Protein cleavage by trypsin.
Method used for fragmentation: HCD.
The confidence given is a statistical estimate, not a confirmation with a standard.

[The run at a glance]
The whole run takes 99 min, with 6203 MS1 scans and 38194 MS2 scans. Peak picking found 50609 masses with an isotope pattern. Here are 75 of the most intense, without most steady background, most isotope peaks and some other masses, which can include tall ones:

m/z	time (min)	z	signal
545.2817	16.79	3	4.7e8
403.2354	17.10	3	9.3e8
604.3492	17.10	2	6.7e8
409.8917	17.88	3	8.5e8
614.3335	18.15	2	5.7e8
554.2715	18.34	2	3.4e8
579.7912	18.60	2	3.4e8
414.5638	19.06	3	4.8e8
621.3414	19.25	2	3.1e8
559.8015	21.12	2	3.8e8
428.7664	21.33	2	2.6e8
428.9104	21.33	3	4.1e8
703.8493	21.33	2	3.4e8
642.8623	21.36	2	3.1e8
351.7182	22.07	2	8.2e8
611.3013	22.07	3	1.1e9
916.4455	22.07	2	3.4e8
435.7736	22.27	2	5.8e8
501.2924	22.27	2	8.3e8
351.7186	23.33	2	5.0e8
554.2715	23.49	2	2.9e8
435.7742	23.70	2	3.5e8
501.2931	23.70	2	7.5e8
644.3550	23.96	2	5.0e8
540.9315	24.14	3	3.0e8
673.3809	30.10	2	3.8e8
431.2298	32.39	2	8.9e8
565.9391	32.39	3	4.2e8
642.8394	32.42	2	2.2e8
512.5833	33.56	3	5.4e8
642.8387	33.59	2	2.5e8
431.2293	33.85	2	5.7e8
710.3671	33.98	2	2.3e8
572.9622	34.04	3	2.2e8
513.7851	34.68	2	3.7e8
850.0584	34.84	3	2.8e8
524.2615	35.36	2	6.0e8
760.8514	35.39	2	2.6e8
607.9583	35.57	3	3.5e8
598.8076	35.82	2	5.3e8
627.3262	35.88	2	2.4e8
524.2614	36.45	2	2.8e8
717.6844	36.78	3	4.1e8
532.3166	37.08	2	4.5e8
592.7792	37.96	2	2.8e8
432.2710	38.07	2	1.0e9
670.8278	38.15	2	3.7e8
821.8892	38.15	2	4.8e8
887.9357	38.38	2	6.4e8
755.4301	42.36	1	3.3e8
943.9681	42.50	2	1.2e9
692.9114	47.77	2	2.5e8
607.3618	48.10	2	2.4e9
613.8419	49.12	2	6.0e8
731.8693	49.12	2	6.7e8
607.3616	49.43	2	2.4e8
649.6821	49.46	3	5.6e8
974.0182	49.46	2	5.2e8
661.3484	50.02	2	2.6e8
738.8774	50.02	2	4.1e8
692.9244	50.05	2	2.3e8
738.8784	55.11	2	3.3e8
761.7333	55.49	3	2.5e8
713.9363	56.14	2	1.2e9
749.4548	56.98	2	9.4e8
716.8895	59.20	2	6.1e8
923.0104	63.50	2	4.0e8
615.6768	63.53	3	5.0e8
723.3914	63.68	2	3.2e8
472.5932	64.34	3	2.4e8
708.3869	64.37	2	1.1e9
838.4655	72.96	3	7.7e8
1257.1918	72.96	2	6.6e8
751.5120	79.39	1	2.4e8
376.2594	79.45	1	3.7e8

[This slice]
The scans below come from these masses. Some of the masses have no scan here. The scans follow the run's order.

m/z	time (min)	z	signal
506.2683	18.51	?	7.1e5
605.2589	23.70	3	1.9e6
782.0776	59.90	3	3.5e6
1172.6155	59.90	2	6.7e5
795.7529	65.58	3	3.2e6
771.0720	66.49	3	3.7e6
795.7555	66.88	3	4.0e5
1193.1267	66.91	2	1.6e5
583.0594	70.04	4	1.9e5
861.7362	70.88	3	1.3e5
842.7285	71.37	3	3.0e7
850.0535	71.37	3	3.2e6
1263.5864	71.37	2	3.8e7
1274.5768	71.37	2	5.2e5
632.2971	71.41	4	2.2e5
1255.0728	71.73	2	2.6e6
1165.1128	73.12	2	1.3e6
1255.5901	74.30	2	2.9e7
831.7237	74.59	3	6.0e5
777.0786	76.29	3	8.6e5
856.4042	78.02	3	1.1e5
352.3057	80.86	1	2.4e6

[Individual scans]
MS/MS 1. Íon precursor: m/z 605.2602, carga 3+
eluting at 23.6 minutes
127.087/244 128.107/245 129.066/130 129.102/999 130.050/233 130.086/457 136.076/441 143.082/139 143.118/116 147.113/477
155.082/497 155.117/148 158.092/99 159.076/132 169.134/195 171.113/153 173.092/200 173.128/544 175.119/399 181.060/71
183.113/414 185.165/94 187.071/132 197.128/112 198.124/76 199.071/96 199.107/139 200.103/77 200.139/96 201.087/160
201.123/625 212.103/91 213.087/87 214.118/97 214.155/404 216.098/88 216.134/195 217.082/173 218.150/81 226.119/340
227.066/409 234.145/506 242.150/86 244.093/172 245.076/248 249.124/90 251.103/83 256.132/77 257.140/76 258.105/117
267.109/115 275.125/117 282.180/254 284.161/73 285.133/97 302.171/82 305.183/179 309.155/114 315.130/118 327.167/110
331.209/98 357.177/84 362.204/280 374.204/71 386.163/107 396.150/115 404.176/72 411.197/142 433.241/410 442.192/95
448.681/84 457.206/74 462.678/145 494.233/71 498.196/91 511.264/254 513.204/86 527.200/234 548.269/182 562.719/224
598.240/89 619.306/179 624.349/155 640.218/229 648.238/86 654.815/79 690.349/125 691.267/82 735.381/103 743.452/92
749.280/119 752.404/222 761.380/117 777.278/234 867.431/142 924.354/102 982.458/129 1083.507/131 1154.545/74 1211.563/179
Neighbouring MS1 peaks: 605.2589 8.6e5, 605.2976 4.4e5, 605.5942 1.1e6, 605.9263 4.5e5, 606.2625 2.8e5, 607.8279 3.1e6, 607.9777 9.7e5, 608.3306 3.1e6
What each peak is:
y1 +K: 147.113
y2 +S: 234.145
y3 +A: 305.183
y4 +G: 362.204
y5 +A: 433.241
y6 +D: 548.269
y7 +A: 619.306
y8 +A: 690.349
y9 +A: 761.380
b1 +(ac)-S: 130.050
b2 +D: 245.076
b5 +EEH: 640.218
b6 +H: 777.278
b7 +F: 924.354
b7++: 462.678
b8++ +E: 527.200
b9++ +A: 562.719
b10++ +A: 598.240
b12++ +AD: 691.267
y1-H2O: 129.102
y1-NH3: 130.086
y2-H2O: 216.134
y4-NH3++: 173.092
b2-H2O: 227.066
a2: 217.082
a6: 749.280
internal AGA: 200.103
internal AAA: 214.118
internal GAS: 216.098
internal DAG: 244.093
internal ADAG: 315.130
internal EEH: 396.150
Suggested sequence: (ac)-SDEEHHFEAAADAGASK (confidence 99%)

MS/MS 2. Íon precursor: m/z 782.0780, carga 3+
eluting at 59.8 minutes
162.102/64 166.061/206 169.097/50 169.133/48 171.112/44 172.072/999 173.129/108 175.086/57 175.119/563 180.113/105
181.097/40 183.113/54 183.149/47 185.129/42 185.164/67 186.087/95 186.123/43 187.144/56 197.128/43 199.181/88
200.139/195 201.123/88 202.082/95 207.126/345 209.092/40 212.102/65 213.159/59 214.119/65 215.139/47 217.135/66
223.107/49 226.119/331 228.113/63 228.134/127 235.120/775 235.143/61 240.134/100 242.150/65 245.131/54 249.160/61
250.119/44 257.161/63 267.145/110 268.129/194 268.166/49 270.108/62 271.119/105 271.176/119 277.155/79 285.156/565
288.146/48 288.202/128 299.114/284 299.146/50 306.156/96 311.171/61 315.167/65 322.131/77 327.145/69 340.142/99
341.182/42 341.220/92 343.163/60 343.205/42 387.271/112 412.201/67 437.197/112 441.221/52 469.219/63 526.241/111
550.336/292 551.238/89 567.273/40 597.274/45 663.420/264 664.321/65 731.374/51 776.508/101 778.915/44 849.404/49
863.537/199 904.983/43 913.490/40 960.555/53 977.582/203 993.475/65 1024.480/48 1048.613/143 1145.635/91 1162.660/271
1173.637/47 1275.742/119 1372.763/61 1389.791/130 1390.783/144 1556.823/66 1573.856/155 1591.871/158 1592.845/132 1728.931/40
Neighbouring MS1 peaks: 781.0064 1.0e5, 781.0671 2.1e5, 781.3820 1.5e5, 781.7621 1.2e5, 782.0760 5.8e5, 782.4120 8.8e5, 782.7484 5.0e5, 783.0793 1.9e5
What each peak is:
y1 +R: 175.119
y2 +I: 288.202
y3 +V: 387.271
y4 +Y: 550.336
y5 +L: 663.420
y6 +L: 776.508
y7 +S: 863.537
y8 +N: 977.582
y9 +A: 1048.613
y10 +N: 1162.660
y11 +I: 1275.742
y12 +N: 1389.791
y13 +W(ox): 1591.871
y14 +H: 1728.931
y15++ +P: 913.490
b2 +NG: 172.072
b3 +I: 285.156
y2-NH3: 271.176
y8-NH3: 960.555
y10-NH3: 1145.635
y12-NH3: 1372.763
y13-H2O: 1573.856
y15-NH3++: 904.983
b3-H2O: 267.145
b3-NH3: 268.129
b8-H2O++: 469.219
b9-H2O++: 526.241
a3: 257.161
internal AP: 169.097
internal GI: 171.112
internal SL-CO: 173.129
internal SL-H2O: 183.113
internal VI-CO: 185.164
internal NA: 186.087
internal NI-CO: 200.139
internal SL: 201.123
internal NS: 202.082
internal PH-CO: 207.126
internal VI: 213.159
internal NI: 228.134
internal PH: 235.120
internal IY-CO: 249.160
internal IY: 277.155
internal APH: 306.156
internal NSL: 315.167
internal HW(ox): 340.142
internal PHW(ox): 437.197
internal PHW(ox)N: 551.238
internal PHW(ox)NI: 664.321
y12 iso1: 1390.783
Suggested sequence: NGIYAPHW(ox)NINANSLLYVIR (confidence 85%)

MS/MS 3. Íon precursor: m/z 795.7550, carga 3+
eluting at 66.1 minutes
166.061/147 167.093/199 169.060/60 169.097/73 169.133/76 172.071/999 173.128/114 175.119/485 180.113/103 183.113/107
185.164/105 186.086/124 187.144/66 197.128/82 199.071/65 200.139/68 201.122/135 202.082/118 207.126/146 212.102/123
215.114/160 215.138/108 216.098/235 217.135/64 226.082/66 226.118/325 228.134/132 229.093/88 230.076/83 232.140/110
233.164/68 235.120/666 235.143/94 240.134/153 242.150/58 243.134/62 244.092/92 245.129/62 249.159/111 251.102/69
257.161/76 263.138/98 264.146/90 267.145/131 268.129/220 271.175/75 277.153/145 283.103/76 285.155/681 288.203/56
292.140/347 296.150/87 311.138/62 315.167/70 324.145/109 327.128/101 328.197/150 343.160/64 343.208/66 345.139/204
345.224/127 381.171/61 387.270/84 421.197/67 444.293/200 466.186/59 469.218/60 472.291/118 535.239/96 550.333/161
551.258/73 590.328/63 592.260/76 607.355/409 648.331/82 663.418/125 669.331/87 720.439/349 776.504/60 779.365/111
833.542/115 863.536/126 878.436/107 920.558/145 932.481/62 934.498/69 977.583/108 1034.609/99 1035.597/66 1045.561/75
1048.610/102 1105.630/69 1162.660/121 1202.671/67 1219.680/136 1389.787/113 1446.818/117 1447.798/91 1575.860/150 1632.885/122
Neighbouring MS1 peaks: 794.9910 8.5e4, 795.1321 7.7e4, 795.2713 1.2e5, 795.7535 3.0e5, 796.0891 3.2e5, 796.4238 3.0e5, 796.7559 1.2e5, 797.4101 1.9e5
Against scan 2, the neutral mass is about 41.03 Da heavier. The peaks in common include scan 2's y4, y5, y6, y7, y8, y9, y10 and y12.
What each peak is:
y1 +R: 175.119
y2 +I: 288.203
y3 +V: 387.270
y4 +Y: 550.333
y5 +L: 663.418
y6 +L: 776.504
y7 +S: 863.536
y8 +N: 977.583
y9 +A: 1048.610
y10 +N: 1162.660
y12 +NI: 1389.787
y13 +W: 1575.860
b2 +NG: 172.071
b3 +I: 285.155
b11++: 669.331
y2-NH3: 271.175
b3-H2O: 267.145
b3-NH3: 268.129
a3: 257.161
internal NSL: 315.167
internal PH(cam)WN: 592.260
Suggested sequence: NGIYAPH(cam)WNINANSLLYVIR (confidence 65%)

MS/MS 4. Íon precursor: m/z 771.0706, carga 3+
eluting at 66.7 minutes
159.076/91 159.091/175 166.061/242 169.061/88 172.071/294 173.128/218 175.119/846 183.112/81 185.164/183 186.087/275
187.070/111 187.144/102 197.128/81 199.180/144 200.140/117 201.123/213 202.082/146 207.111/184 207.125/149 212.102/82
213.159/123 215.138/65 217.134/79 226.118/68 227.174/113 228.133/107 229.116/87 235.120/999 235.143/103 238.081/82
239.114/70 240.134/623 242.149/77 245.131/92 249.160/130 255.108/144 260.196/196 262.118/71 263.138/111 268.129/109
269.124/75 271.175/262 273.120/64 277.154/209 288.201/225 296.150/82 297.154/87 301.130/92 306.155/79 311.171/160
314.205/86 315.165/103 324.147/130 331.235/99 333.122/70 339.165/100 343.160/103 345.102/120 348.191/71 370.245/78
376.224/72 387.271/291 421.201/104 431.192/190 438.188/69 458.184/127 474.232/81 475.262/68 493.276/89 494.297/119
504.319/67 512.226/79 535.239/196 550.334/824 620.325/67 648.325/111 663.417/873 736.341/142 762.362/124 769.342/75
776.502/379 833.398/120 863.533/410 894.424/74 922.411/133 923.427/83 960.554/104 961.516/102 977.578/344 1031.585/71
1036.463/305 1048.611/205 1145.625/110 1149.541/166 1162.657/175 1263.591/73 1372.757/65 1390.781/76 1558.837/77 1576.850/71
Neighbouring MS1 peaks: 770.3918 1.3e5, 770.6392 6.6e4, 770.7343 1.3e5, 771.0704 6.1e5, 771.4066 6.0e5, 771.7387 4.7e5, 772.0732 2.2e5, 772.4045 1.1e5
What each peak is:
y1 +R: 175.119
y2 +I: 288.201
y3 +V: 387.271
y4 +Y: 550.334
y5 +L: 663.417
y6 +L: 776.502
y7 +S: 863.533
y8 +N: 977.578
y9 +A: 1048.611
y10 +N: 1162.657
y12 +N(-nh3)I: 1372.757
y13 +W: 1558.837
b2 +NG: 172.071
b9: 1036.463
b10 +I: 1149.541
b11 +N: 1263.591
y2-NH3: 271.175
y3-NH3: 370.245
y8-NH3: 960.554
y9-NH3: 1031.585
y10-NH3: 1145.625
b3-NH3: 268.129
b4-NH3: 431.192
b7-NH3: 736.341
b8-NH3: 922.411
internal SL-CO: 173.128
internal SL-H2O: 183.112
internal VI-CO: 185.164
internal NA: 186.087
internal LL-CO: 199.180
internal IN-CO: 200.140
internal SL: 201.123
internal NS: 202.082
internal PH-CO: 207.125
internal VI: 213.159
internal LL: 227.174
internal IN: 228.133
internal PH: 235.120
internal YV-CO: 235.143
internal IY-CO: 249.160
internal ANS-H2O: 255.108
internal YV: 263.138
internal ANS: 273.120
internal IY: 277.154
internal HW-CO: 296.150
internal NSL-H2O: 297.154
internal APH: 306.155
internal SLL: 314.205
internal NSL: 315.165
internal HW: 324.147
internal IYA: 348.191
internal LYV: 376.224
Imm-W: 159.091
Suggested sequence: NGIYAPHWN(-nh3)INANSLLYVIR (confidence 40%); N(-nh3)GIYAPHWNINANSLLYVIR (confidence 20%)
Too few site-determining ions to place the modification firmly.

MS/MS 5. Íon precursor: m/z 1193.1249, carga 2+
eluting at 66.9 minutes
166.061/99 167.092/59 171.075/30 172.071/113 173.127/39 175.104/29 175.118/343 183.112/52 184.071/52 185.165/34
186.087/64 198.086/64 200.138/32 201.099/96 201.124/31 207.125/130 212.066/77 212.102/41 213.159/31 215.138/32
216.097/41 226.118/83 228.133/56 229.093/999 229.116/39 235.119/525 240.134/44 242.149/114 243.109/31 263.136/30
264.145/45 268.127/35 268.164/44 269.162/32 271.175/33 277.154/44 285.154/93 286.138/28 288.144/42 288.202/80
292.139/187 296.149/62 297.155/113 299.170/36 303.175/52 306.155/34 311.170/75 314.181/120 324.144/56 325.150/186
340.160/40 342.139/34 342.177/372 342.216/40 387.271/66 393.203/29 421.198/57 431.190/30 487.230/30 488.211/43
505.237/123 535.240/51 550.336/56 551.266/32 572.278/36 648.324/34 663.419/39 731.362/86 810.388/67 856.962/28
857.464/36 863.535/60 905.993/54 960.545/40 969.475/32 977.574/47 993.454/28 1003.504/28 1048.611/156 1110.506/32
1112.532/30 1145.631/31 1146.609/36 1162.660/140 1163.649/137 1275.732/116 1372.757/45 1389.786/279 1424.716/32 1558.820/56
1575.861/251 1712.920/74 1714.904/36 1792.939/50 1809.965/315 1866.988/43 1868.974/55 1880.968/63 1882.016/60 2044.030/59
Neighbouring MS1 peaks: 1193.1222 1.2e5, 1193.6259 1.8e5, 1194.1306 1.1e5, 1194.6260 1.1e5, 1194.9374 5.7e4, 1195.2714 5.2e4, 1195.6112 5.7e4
Against scan 2, the neutral mass is about 41.02 Da heavier. Recurring here: that scan's y4, y5, y7, y8, y9, y10, y11 and y12.
What each peak is:
y1 +R: 175.118
y2 +I: 288.202
y3 +V: 387.271
y4 +Y: 550.336
y5 +L: 663.419
y7 +SL: 863.535
y8 +N: 977.574
y9 +A: 1048.611
y10 +N: 1162.660
y11 +I: 1275.732
y12 +N: 1389.786
y13 +W: 1575.861
y14 +H: 1712.920
y14++: 856.962
y15 +P: 1809.965
b1 +(cam)-N: 172.071
b2 +G: 229.093
b3 +I: 342.177
b4 +Y: 505.237
b7 +APH: 810.388
b9 +WN: 1110.506
y2-NH3: 271.175
y8-NH3: 960.545
y10-NH3: 1145.631
y12-NH3: 1372.757
y13-NH3: 1558.820
y15-NH3: 1792.939
b2-NH3: 212.066
b3-NH3: 325.150
b4-H2O: 487.230
b4-NH3: 488.211
a2: 201.099
a3: 314.181
internal SL-CO: 173.127
internal SL-H2O: 183.112
internal VI-CO: 185.165
internal NA: 186.087
internal NI-CO: 200.138
internal SL: 201.124
internal PH-CO: 207.125
internal VI: 213.159
internal NI: 228.133
internal PH: 235.119
internal YV: 263.136
internal IY: 277.154
internal HW-CO: 296.149
internal INA: 299.170
internal APH: 306.155
internal HW: 324.144
internal PHW: 421.198
internal PHWN: 535.240
internal PHWNI: 648.324
y14++ iso1: 857.464
Suggested sequence: (cam)-NGIYAPHWNINANSLLYVIR (confidence 90%)

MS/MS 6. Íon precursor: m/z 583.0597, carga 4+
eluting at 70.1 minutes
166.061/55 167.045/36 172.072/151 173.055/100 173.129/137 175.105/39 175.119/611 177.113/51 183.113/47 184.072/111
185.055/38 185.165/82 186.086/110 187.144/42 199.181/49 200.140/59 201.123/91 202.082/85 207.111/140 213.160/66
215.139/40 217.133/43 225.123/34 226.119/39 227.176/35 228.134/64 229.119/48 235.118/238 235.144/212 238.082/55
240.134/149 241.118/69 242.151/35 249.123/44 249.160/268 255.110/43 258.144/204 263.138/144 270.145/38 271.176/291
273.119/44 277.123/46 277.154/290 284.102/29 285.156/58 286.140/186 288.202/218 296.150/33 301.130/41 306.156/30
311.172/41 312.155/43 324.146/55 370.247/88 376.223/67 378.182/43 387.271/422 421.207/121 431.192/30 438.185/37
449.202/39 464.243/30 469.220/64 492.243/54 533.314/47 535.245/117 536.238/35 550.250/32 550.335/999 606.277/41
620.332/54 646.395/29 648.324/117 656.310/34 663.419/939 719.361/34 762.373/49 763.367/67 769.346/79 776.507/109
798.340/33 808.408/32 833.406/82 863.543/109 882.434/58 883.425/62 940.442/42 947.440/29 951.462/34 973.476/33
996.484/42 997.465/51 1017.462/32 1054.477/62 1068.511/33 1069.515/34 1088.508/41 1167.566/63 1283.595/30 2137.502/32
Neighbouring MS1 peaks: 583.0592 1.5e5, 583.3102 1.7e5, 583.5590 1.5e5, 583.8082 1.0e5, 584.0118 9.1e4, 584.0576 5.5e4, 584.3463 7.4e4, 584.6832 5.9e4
Compared with scan 5, this peptide measures about 56.03 Da lighter. Recurring here: that scan's y1, y2, y3, y4, y5 and y7. Moved by the same mass: that scan's b4 to 449.202, b9 to 1054.477.
What each peak is:
y1 +R: 175.119
y2 +I: 288.202
y3 +V: 387.271
y4 +Y: 550.335
y5 +L: 663.419
y6 +L: 776.507
y7 +S: 863.543
b2 +N(deam)G: 173.055
b3 +I: 286.140
b4 +Y: 449.202
b8: 940.442
b9 +N: 1054.477
b10 +I: 1167.566
y2-NH3: 271.176
y3-NH3: 370.247
y4-NH3: 533.314
y5-NH3: 646.395
b4-H2O: 431.192
a3: 258.144
a4: 421.207
internal SL-CO: 173.129
internal SL-H2O: 183.113
internal NS-H2O: 184.072
internal VI-CO: 185.165
internal NA: 186.086
internal LL-CO: 199.181
internal NI-CO: 200.140
internal SL: 201.123
internal NS: 202.082
internal VI: 213.160
internal LL: 227.176
internal NI: 228.134
internal PH: 235.118
internal YV-CO: 235.144
internal IY-CO: 249.160
internal ANS-H2O: 255.110
internal YV: 263.138
internal ANS: 273.119
internal IY: 277.154
internal HW-CO: 296.150
internal WN: 301.130
internal APH: 306.156
internal HW: 324.146
internal LYV: 376.223
internal YAPH: 469.220
internal PHWN: 535.245
internal PHWNI: 648.324
internal PHWNIN: 762.373
Suggested sequence: N(deam)GIYAPHWNINANSLLYVIR (confidence 98%)

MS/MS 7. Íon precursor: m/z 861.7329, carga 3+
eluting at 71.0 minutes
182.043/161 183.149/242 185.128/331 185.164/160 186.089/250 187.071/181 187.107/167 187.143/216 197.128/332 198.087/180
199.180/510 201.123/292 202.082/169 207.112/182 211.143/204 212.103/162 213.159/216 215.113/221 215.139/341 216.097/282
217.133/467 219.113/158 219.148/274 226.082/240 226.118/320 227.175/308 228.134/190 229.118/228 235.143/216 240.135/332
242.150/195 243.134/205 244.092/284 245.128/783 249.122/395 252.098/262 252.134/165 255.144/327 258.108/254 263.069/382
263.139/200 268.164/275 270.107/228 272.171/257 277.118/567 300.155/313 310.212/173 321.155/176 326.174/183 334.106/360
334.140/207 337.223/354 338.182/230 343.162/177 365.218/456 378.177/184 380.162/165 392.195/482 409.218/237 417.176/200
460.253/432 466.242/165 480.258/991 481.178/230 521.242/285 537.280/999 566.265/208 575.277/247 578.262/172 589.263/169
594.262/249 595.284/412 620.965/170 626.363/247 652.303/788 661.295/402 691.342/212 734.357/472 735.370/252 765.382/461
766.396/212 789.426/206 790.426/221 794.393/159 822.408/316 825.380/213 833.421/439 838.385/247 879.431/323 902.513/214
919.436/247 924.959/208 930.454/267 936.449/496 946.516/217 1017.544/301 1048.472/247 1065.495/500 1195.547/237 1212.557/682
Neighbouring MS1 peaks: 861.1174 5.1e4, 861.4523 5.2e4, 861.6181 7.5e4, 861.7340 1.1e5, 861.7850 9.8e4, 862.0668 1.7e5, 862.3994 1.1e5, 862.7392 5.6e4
What each peak is:
y2 +YR: 338.182
y3 +A: 409.218
y4 +A: 480.258
y5 +D(cam): 652.303
y6 +I: 765.382
y7 +G: 822.408
y8 +N: 936.449
y9 +E: 1065.495
y10 +F: 1212.557
b2 +IA: 185.128
b3 +D: 300.155
b5 +M(ox)F: 594.262
b7 +PF: 838.385
y2-NH3: 321.155
y3-NH3: 392.195
y8-NH3: 919.436
y9-NH3: 1048.472
y10-NH3: 1195.547
a5: 566.265
internal ADM(ox): 334.106
internal FEG: 334.140
internal GID(cam): 343.162
internal ADM(ox)F: 481.178
internal PFFE: 521.242
internal PFFEG: 578.262
Suggested sequence: IADM(ox)FPFFEGTVFENGID(cam)AAYR (confidence 65%)

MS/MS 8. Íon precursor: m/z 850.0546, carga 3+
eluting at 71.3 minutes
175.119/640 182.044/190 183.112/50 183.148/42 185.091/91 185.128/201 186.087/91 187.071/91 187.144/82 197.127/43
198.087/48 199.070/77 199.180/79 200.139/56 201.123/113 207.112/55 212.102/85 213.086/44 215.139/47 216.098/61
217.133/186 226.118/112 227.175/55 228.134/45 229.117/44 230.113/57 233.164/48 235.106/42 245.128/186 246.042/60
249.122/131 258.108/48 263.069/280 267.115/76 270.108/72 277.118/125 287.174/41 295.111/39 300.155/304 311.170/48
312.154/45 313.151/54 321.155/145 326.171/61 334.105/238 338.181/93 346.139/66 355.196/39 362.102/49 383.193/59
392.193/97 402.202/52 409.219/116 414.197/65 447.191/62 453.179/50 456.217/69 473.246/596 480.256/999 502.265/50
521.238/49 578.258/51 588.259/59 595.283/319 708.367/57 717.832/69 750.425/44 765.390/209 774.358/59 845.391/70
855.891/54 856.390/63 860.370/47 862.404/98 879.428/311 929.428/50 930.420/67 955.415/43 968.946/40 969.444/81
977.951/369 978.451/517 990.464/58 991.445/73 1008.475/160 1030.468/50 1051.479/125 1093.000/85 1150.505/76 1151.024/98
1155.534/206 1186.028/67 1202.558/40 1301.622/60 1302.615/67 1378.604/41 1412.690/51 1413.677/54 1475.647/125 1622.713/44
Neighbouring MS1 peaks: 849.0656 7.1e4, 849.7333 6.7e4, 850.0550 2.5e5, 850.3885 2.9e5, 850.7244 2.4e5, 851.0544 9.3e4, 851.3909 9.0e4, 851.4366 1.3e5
What each peak is:
y1 +R: 175.119
y2 +Y: 338.181
y3 +A: 409.219
y4 +A: 480.256
y5 +D: 595.283
y6 +I: 708.367
y7 +G: 765.390
y7++: 383.193
y8 +N: 879.428
y9 +E: 1008.475
y10 +F: 1155.534
y13 +GTV: 1412.690
y15++ +FE(na): 855.891
y16++ +F: 929.428
y17++ +P: 977.951
y18++ +F: 1051.479
b2 +IA: 185.128
b3 +D: 300.155
b4 +M(ox): 447.191
y2-NH3: 321.155
y3-NH3: 392.193
y5-NH3: 578.258
y8-NH3: 862.404
y9-H2O: 990.464
y9-NH3: 991.445
y17-H2O++: 968.946
y17-NH3++: 969.444
internal TV-H2O: 183.112
internal AD: 187.071
internal TV: 201.123
internal AY-CO: 207.112
internal FP-CO: 217.133
internal ID: 229.117
internal AY: 235.106
internal FP: 245.128
internal FE-CO: 249.122
internal DAA: 258.108
internal DM(ox): 263.069
internal M(ox)F-CO: 267.115
internal FE: 277.118
internal M(ox)F: 295.111
internal ADM(ox): 334.105
internal ENGI: 414.197
y15++ iso1: 856.390
y17++ iso1: 978.451
Suggested sequence: IADM(ox)FPFFEGTVFENGIDAAYR with a sodium ion in place of a proton (+21.982 Da); the site is not settled (confidence 90%)

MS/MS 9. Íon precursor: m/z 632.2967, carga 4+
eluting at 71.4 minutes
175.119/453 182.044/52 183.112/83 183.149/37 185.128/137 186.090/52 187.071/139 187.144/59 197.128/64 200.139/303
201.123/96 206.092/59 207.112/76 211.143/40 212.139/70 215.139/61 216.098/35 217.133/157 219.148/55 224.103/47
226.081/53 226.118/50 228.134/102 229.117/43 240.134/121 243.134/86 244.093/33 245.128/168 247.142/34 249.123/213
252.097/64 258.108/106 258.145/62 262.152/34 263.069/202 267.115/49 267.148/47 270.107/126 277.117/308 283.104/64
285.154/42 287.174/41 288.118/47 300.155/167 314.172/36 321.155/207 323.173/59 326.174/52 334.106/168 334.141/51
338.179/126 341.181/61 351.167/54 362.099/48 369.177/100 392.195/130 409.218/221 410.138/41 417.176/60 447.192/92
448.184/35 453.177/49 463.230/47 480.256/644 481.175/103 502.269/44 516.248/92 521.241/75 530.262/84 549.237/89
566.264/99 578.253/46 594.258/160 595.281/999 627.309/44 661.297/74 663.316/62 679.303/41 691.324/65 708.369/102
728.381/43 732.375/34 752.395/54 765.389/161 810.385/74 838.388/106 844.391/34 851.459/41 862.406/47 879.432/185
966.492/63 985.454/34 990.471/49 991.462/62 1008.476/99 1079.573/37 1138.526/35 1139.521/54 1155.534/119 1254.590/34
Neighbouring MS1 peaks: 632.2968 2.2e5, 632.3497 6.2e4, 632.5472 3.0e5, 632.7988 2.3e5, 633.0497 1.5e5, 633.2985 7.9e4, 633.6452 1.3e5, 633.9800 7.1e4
Relative to scan 8, this peptide measures about 21.98 Da lighter. Recurring here: scan 8's y3, y4, y5, y6, y7, y8, y9 and y10.
What each peak is:
y1 +R: 175.119
y2 +Y: 338.179
y3 +A: 409.218
y4 +A: 480.256
y5 +D: 595.281
y6 +I: 708.369
y7 +G: 765.389
y8 +N: 879.432
y9 +E: 1008.476
y10 +F: 1155.534
b2 +IA: 185.128
b3 +D: 300.155
b4 +M(ox): 447.192
b5 +F: 594.258
b7 +PF: 838.388
b8 +F: 985.454
y2-NH3: 321.155
y3-NH3: 392.195
y4-NH3: 463.230
y5-NH3: 578.253
y8-NH3: 862.406
y9-H2O: 990.471
y10-NH3: 1138.526
b5-CH4SO: 530.262
b6-CH4SO: 627.309
a5: 566.264
a7: 810.385
internal TV-H2O: 183.112
internal AD: 187.071
internal TV: 201.123
internal EN-CO: 216.098
internal FP-CO: 217.133
internal VF-CO: 219.148
internal EN-H2O: 226.081
internal ID: 229.117
internal GTV-H2O: 240.134
internal EN: 244.093
internal FP: 245.128
internal VF: 247.142
internal FE-CO: 249.123
internal DAA: 258.108
internal GTV: 258.145
internal DM(ox): 263.069
internal EGT-H2O: 270.107
internal FE: 277.117
internal NGI: 285.154
internal EGT: 288.118
internal ADM(ox): 334.106
internal FEG: 334.141
internal DM(ox)F: 410.138
internal FENG: 448.184
internal ADM(ox)F: 481.175
internal PFFE: 521.241
Suggested sequence: IADM(ox)FPFFEGTVFENGIDAAYR (confidence 99%)

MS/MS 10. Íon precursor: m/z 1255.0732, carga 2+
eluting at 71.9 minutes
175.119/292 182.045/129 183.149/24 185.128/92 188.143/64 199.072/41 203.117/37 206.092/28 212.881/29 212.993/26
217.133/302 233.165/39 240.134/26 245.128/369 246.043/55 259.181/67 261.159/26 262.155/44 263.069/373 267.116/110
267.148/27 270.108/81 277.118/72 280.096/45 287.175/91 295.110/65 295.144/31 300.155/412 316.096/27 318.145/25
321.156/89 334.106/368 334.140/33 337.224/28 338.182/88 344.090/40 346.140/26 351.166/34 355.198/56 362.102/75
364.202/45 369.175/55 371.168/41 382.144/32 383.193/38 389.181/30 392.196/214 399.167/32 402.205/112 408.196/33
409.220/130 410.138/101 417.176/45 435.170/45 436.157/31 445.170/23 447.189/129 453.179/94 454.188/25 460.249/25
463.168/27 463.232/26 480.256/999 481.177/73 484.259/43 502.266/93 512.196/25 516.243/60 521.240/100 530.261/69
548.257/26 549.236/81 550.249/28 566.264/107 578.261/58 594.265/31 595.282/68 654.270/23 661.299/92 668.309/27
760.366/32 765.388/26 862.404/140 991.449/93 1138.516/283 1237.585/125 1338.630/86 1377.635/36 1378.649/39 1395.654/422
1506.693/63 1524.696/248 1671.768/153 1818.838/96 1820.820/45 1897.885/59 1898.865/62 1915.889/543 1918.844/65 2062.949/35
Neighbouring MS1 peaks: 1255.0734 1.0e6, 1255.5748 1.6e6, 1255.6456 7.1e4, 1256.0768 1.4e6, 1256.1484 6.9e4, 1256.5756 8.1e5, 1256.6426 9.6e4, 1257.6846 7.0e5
Relative to scan 9, this peptide measures about 17.03 Da lighter. The peaks in common include that scan's b3, b4, y1, y2, y3, y4, y5 and y7. Shifted by that mass: that scan's y8 to 862.404, y9 to 991.449, y10 to 1138.516.
What each peak is:
y1 +R: 175.119
y2 +Y: 338.182
y3 +A: 409.220
y4 +A: 480.256
y5 +D: 595.282
y7 +GI: 765.388
y8 +N(-nh3): 862.404
y9 +E: 991.449
y10 +F: 1138.516
y11 +V: 1237.585
y12 +T: 1338.630
y13 +G: 1395.654
y14 +E: 1524.696
y15 +F: 1671.768
y16 +F: 1818.838
y17 +P: 1915.889
y18 +F: 2062.949
b2 +IA: 185.128
b3 +D: 300.155
b4 +M(ox): 447.189
y2-NH3: 321.156
y3-NH3: 392.196
y4-NH3: 463.232
y5-NH3: 578.261
y13-H2O: 1377.635
y14-H2O: 1506.693
y17-H2O: 1897.885
y17-NH3: 1898.865
b4-CH4SO: 383.193
b5-CH4SO: 530.261
internal FP-CO: 217.133
internal FP: 245.128
internal DM(ox): 263.069
internal M(ox)F-CO: 267.116
internal FF-CO: 267.148
internal FE: 277.118
internal M(ox)F: 295.110
internal FF: 295.144
internal ADM(ox): 334.106
internal FEG: 334.140
internal DM(ox)F: 410.138
internal ADM(ox)F: 481.177
internal PFFE: 521.240
y13-H2O iso1: 1378.649
Suggested sequence: IADM(ox)FPFFEGTVFEN(-nh3)GIDAAYR (confidence 75%)

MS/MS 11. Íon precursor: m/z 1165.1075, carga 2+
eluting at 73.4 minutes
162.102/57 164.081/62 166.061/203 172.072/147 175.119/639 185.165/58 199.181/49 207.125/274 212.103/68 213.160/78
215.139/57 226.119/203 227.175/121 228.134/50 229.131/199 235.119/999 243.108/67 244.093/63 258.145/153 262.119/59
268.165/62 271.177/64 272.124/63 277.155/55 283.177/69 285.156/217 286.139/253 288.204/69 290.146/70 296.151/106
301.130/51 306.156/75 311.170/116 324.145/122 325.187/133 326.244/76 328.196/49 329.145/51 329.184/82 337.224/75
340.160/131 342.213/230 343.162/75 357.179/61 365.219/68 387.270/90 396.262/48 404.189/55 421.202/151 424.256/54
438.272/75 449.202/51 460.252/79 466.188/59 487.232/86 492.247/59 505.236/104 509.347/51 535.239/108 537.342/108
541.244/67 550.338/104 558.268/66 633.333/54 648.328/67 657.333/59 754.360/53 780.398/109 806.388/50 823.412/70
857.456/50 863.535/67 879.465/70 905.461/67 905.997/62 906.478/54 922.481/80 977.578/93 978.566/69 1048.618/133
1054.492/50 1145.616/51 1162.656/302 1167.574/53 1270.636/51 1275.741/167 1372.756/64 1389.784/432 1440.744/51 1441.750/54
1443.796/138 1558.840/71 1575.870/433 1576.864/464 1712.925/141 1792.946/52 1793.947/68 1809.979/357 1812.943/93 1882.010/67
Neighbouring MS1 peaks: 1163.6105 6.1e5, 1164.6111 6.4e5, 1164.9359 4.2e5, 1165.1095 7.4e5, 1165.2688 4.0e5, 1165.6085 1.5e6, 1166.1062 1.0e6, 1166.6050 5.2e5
Same neutral mass as scan 6, at another charge, but 3 min later. Recurring here: that scan's b3, b4, b10, y1, y2, y3, y4 and y7.
What each peak is:
y1 +R: 175.119
y2 +I: 288.204
y3 +V: 387.270
y4 +Y: 550.338
y7 +SLL: 863.535
y8 +N: 977.578
y9 +A: 1048.618
y10 +N: 1162.656
y11 +I: 1275.741
y12 +N: 1389.784
y13 +W: 1575.870
y14 +H: 1712.925
y15 +P: 1809.979
b3 +N(deam)GI: 286.139
b4 +Y: 449.202
b7 +APH: 754.360
b10 +WNI: 1167.574
y2-NH3: 271.177
y12-NH3: 1372.756
y13-NH3: 1558.840
y15-NH3: 1792.946
a3: 258.145
internal APH: 306.156
internal PHW: 421.202
internal PHWN: 535.239
internal PHWNI: 648.328
y13 iso1: 1576.864
y15-NH3 iso1: 1793.947
Suggested sequence: N(deam)GIYAPHWNINANSLLYVIR (confidence 60%)

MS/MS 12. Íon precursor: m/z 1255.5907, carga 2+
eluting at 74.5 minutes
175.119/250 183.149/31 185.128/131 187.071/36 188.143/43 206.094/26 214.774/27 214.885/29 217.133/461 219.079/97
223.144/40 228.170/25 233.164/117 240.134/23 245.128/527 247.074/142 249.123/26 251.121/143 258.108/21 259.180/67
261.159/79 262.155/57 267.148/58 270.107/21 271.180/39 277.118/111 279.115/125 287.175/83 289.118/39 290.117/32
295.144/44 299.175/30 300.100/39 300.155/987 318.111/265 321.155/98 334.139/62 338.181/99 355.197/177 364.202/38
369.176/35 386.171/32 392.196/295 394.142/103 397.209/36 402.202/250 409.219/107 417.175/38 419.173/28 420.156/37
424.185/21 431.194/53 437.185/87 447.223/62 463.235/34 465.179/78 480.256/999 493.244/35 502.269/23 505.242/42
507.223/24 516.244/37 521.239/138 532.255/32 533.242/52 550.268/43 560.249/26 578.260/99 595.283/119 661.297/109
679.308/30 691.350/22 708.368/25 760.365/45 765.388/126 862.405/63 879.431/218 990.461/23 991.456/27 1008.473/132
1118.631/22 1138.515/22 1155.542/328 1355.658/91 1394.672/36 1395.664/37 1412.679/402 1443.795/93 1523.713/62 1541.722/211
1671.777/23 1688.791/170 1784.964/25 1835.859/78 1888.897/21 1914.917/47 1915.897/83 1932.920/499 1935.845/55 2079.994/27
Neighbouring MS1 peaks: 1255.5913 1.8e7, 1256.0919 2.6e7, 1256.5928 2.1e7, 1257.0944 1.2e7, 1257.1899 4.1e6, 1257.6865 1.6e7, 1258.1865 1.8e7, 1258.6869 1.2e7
Compared with scan 9, the neutral mass is about 15.99 Da lighter. Shared peaks include scan 9's y3, y4, y5, y6, y7, y8, y9 and y10. Shifted by that mass: that scan's b4 to 431.194, b5 to 578.260.
What each peak is:
y1 +R: 175.119
y2 +Y: 338.181
y3 +A: 409.219
y4 +A: 480.256
y5 +D: 595.283
y6 +I: 708.368
y7 +G: 765.388
y8 +N: 879.431
y9 +E: 1008.473
y10 +F: 1155.542
y13 +GTV: 1412.679
y14 +E: 1541.722
y15 +F: 1688.791
y16 +F: 1835.859
y17 +P: 1932.920
y18 +F: 2079.994
b2 +IA: 185.128
b3 +D: 300.155
b4 +M: 431.194
b5 +F: 578.260
b17: 1915.897
y2-NH3: 321.155
y3-NH3: 392.196
y4-NH3: 463.235
y8-NH3: 862.405
y9-H2O: 990.461
y9-NH3: 991.456
y10-NH3: 1138.515
y13-H2O: 1394.672
y13-NH3: 1395.664
y14-H2O: 1523.713
y15-NH3: 1671.777
y17-H2O: 1914.917
b5-H2O: 560.249
a5: 550.268
internal AD: 187.071
internal FP-CO: 217.133
internal DM-CO: 219.079
internal FP: 245.128
internal DM: 247.074
internal FE-CO: 249.123
internal MF-CO: 251.121
internal DAA: 258.108
internal FF-CO: 267.148
internal FE: 277.118
internal MF: 279.115
internal FF: 295.144
internal ADM: 318.111
internal FEG: 334.139
internal DMF: 394.142
internal FFE: 424.185
internal ADMF: 465.179
internal PFFE: 521.239
internal PFFEGT: 679.308
Suggested sequence: IADMFPFFEGTVFENGIDAAYR (confidence 99%)

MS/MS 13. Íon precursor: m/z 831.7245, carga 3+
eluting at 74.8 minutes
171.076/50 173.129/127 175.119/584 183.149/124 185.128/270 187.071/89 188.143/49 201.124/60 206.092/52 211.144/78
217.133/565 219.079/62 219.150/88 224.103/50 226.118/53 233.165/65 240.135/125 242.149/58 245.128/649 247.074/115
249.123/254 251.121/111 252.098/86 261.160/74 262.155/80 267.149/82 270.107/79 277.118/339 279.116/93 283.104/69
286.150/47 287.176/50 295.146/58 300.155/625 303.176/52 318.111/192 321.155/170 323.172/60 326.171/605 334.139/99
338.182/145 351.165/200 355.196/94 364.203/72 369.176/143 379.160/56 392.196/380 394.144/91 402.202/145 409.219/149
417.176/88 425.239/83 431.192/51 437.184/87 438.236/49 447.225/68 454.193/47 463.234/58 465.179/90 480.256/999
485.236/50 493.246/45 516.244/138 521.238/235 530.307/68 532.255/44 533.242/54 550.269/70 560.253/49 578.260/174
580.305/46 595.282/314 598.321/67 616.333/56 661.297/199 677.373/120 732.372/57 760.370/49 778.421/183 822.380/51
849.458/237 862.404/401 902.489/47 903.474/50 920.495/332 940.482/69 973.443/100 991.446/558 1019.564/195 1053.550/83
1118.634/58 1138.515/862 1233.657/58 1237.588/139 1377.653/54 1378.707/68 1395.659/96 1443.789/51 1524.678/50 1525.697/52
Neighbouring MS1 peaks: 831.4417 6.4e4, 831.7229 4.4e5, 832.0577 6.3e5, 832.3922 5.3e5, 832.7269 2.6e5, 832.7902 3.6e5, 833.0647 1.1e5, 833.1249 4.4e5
What each peak is:
y1 +R: 175.119
y2 +Y: 338.182
y3 +A: 409.219
y4 +A: 480.256
y5 +D: 595.282
y8 +N(-nh3)GI: 862.404
y9 +E: 991.446
y10 +F: 1138.515
y11 +V: 1237.588
y13 +GT: 1395.659
b2 +IA: 185.128
b3 +D: 300.155
b4 +M: 431.192
b5 +F: 578.260
b7 +PF: 822.380
y2-NH3: 321.155
y3-NH3: 392.196
y4-NH3: 463.234
y9-H2O: 973.443
y13-H2O: 1377.653
b5-H2O: 560.253
a5: 550.269
internal TV-CO: 173.129
internal AD: 187.071
internal TV: 201.124
internal FP-CO: 217.133
internal DM-CO: 219.079
internal FP: 245.128
internal DM: 247.074
internal FE-CO: 249.123
internal MF-CO: 251.121
internal FF-CO: 267.149
internal FE: 277.118
internal MF: 279.116
internal FF: 295.146
internal ADM: 318.111
internal FEG: 334.139
internal DMF: 394.144
internal ADMF: 465.179
internal PFFE: 521.238
Suggested sequence: IADMFPFFEGTVFEN(-nh3)GIDAAYR (confidence 40%)

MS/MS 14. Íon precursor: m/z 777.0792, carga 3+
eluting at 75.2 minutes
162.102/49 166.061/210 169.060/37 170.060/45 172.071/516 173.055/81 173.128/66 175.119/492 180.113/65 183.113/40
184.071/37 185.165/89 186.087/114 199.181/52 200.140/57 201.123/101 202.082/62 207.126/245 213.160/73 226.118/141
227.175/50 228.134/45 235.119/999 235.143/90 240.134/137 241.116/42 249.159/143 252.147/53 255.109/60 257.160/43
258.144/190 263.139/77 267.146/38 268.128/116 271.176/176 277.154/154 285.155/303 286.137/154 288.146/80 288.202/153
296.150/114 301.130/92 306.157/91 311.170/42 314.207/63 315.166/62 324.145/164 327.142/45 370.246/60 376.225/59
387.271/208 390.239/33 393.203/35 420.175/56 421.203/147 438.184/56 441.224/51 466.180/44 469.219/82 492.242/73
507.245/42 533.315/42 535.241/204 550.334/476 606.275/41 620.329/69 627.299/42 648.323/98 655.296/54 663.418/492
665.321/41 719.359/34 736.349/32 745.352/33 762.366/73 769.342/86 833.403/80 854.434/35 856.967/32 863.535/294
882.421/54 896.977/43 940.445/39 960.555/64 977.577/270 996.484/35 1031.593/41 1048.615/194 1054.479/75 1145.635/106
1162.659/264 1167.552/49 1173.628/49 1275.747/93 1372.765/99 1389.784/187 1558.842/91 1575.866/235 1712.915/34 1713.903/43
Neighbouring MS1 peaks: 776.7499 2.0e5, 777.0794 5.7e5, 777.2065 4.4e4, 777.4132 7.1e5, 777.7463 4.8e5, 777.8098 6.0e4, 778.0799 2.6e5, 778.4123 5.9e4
What each peak is:
y1 +R: 175.119
y2 +I: 288.202
y3 +V: 387.271
y4 +Y: 550.334
y5 +L: 663.418
y7 +SL: 863.535
y8 +N: 977.577
y9 +A: 1048.615
y10 +N: 1162.659
y11 +I: 1275.747
y12 +N: 1389.784
y13 +W: 1575.866
y14 +H: 1712.915
y14++: 856.967
b2 +NG: 172.071
b3 +I: 285.155
b15++: 833.403
y2-NH3: 271.176
y3-NH3: 370.246
y8-NH3: 960.555
y9-NH3: 1031.593
y10-NH3: 1145.635
y12-NH3: 1372.765
y13-NH3: 1558.842
y15-NH3++: 896.977
b3-H2O: 267.146
b3-NH3: 268.128
a3: 257.160
internal SL-CO: 173.128
internal SL-H2O: 183.113
internal NS-H2O: 184.071
internal VI-CO: 185.165
internal NA: 186.087
internal LL-CO: 199.181
internal NI-CO: 200.140
internal SL: 201.123
internal NS: 202.082
internal PH-CO: 207.126
internal VI: 213.160
internal LL: 227.175
internal NI: 228.134
internal PH: 235.119
internal YV-CO: 235.143
internal IY-CO: 249.159
internal YV: 263.139
internal IY: 277.154
internal HW-CO: 296.150
internal WN: 301.130
internal APH: 306.157
internal SLL: 314.207
internal NSL: 315.166
internal HW: 324.145
internal LYV: 376.225
internal LLY: 390.239
internal YAPH: 469.219
internal PHWN: 535.241
internal PHWNI: 648.323
internal PHWNIN: 762.366
Suggested sequence: NGIYAPHWNINANSLLYVIR as its M+1 isotope (confidence 25%); N(deam)GIYAPHWNINANSLLYVIR (confidence 20%)
Deamidation and a 13C precursor both add about 1 Da.

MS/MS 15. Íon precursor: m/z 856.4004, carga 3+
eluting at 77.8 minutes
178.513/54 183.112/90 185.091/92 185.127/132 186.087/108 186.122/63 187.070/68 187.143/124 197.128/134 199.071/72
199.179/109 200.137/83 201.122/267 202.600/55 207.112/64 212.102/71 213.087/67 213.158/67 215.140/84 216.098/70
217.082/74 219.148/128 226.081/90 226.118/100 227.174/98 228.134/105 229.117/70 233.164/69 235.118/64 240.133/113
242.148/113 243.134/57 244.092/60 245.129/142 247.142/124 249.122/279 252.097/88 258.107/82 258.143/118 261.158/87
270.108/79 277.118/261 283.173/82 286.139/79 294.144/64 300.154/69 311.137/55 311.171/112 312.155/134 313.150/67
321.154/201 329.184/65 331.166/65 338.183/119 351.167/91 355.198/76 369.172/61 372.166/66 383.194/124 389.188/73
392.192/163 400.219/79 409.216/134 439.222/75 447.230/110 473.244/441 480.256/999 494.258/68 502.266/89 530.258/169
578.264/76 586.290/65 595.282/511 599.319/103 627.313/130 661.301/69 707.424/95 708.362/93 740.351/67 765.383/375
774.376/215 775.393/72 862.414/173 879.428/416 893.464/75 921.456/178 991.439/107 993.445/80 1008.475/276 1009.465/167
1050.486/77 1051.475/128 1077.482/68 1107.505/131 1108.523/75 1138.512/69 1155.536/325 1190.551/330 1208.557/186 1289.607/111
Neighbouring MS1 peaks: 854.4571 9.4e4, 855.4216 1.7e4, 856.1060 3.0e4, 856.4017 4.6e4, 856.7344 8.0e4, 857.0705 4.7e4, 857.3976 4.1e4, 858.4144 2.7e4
What each peak is:
y2 +YR: 338.183
y3 +A: 409.216
y4 +A: 480.256
y5 +D: 595.282
y6 +I: 708.362
y7 +G: 765.383
y7++: 383.194
y8 +N: 879.428
y9 +E: 1008.475
b2 +IA: 185.127
b3 +D: 300.154
b5 +MF: 578.264
b9: 1155.536
y2-NH3: 321.154
y3-NH3: 392.192
y8-NH3: 862.414
y9-NH3: 991.439
y10-NH3: 1138.512
internal GTV-H2O: 240.133
internal DAA: 258.107
internal GTV: 258.143
internal GID: 286.139
Suggested sequence: IADMFPFFE(cam)GTVFENGIDAAYR (confidence 40%); IADM(cam)FPFFEGTVFENGIDAAYR (confidence 5%)
Too few site-determining ions to place the modification firmly.

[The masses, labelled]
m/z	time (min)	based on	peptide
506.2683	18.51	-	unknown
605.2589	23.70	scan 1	(ac)-SDEEHHFEAAADAGASK
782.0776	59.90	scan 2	NGIYAPHW(ox)NINANSLLYVIR
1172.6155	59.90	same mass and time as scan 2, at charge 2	NGIYAPHW(ox)NINANSLLYVIR
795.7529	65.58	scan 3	NGIYAPH(cam)WNINANSLLYVIR (uncertain)
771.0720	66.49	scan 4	NGIYAPHWN(-nh3)INANSLLYVIR (only a guess)
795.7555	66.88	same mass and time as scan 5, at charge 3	(cam)-NGIYAPHWNINANSLLYVIR
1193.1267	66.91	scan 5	(cam)-NGIYAPHWNINANSLLYVIR
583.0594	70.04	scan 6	N(deam)GIYAPHWNINANSLLYVIR
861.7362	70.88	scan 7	IADM(ox)FPFFEGTVFENGID(cam)AAYR (uncertain)
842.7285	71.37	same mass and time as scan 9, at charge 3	IADM(ox)FPFFEGTVFENGIDAAYR
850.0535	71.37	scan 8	IADM(ox)FPFFEGTVFENGIDAAYR, carrying a sodium ion in place of a proton (+21.982 Da) at an undetermined site
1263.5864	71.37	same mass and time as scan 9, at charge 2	IADM(ox)FPFFEGTVFENGIDAAYR
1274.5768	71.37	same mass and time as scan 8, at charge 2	IADM(ox)FPFFEGTVFENGIDAAYR + a sodium ion in place of a proton (+21.982 Da) (site open)
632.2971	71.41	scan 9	IADM(ox)FPFFEGTVFENGIDAAYR
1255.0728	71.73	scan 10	IADM(ox)FPFFEGTVFEN(-nh3)GIDAAYR (uncertain)
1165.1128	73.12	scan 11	N(deam)GIYAPHWNINANSLLYVIR (uncertain)
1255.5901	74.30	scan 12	IADMFPFFEGTVFENGIDAAYR
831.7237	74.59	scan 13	IADMFPFFEGTVFEN(-nh3)GIDAAYR (only a guess)
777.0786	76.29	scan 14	NGIYAPHWNINANSLLYVIR as its M+1 isotope (only a guess)
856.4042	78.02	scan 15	IADMFPFFE(cam)GTVFENGIDAAYR (only a guess)
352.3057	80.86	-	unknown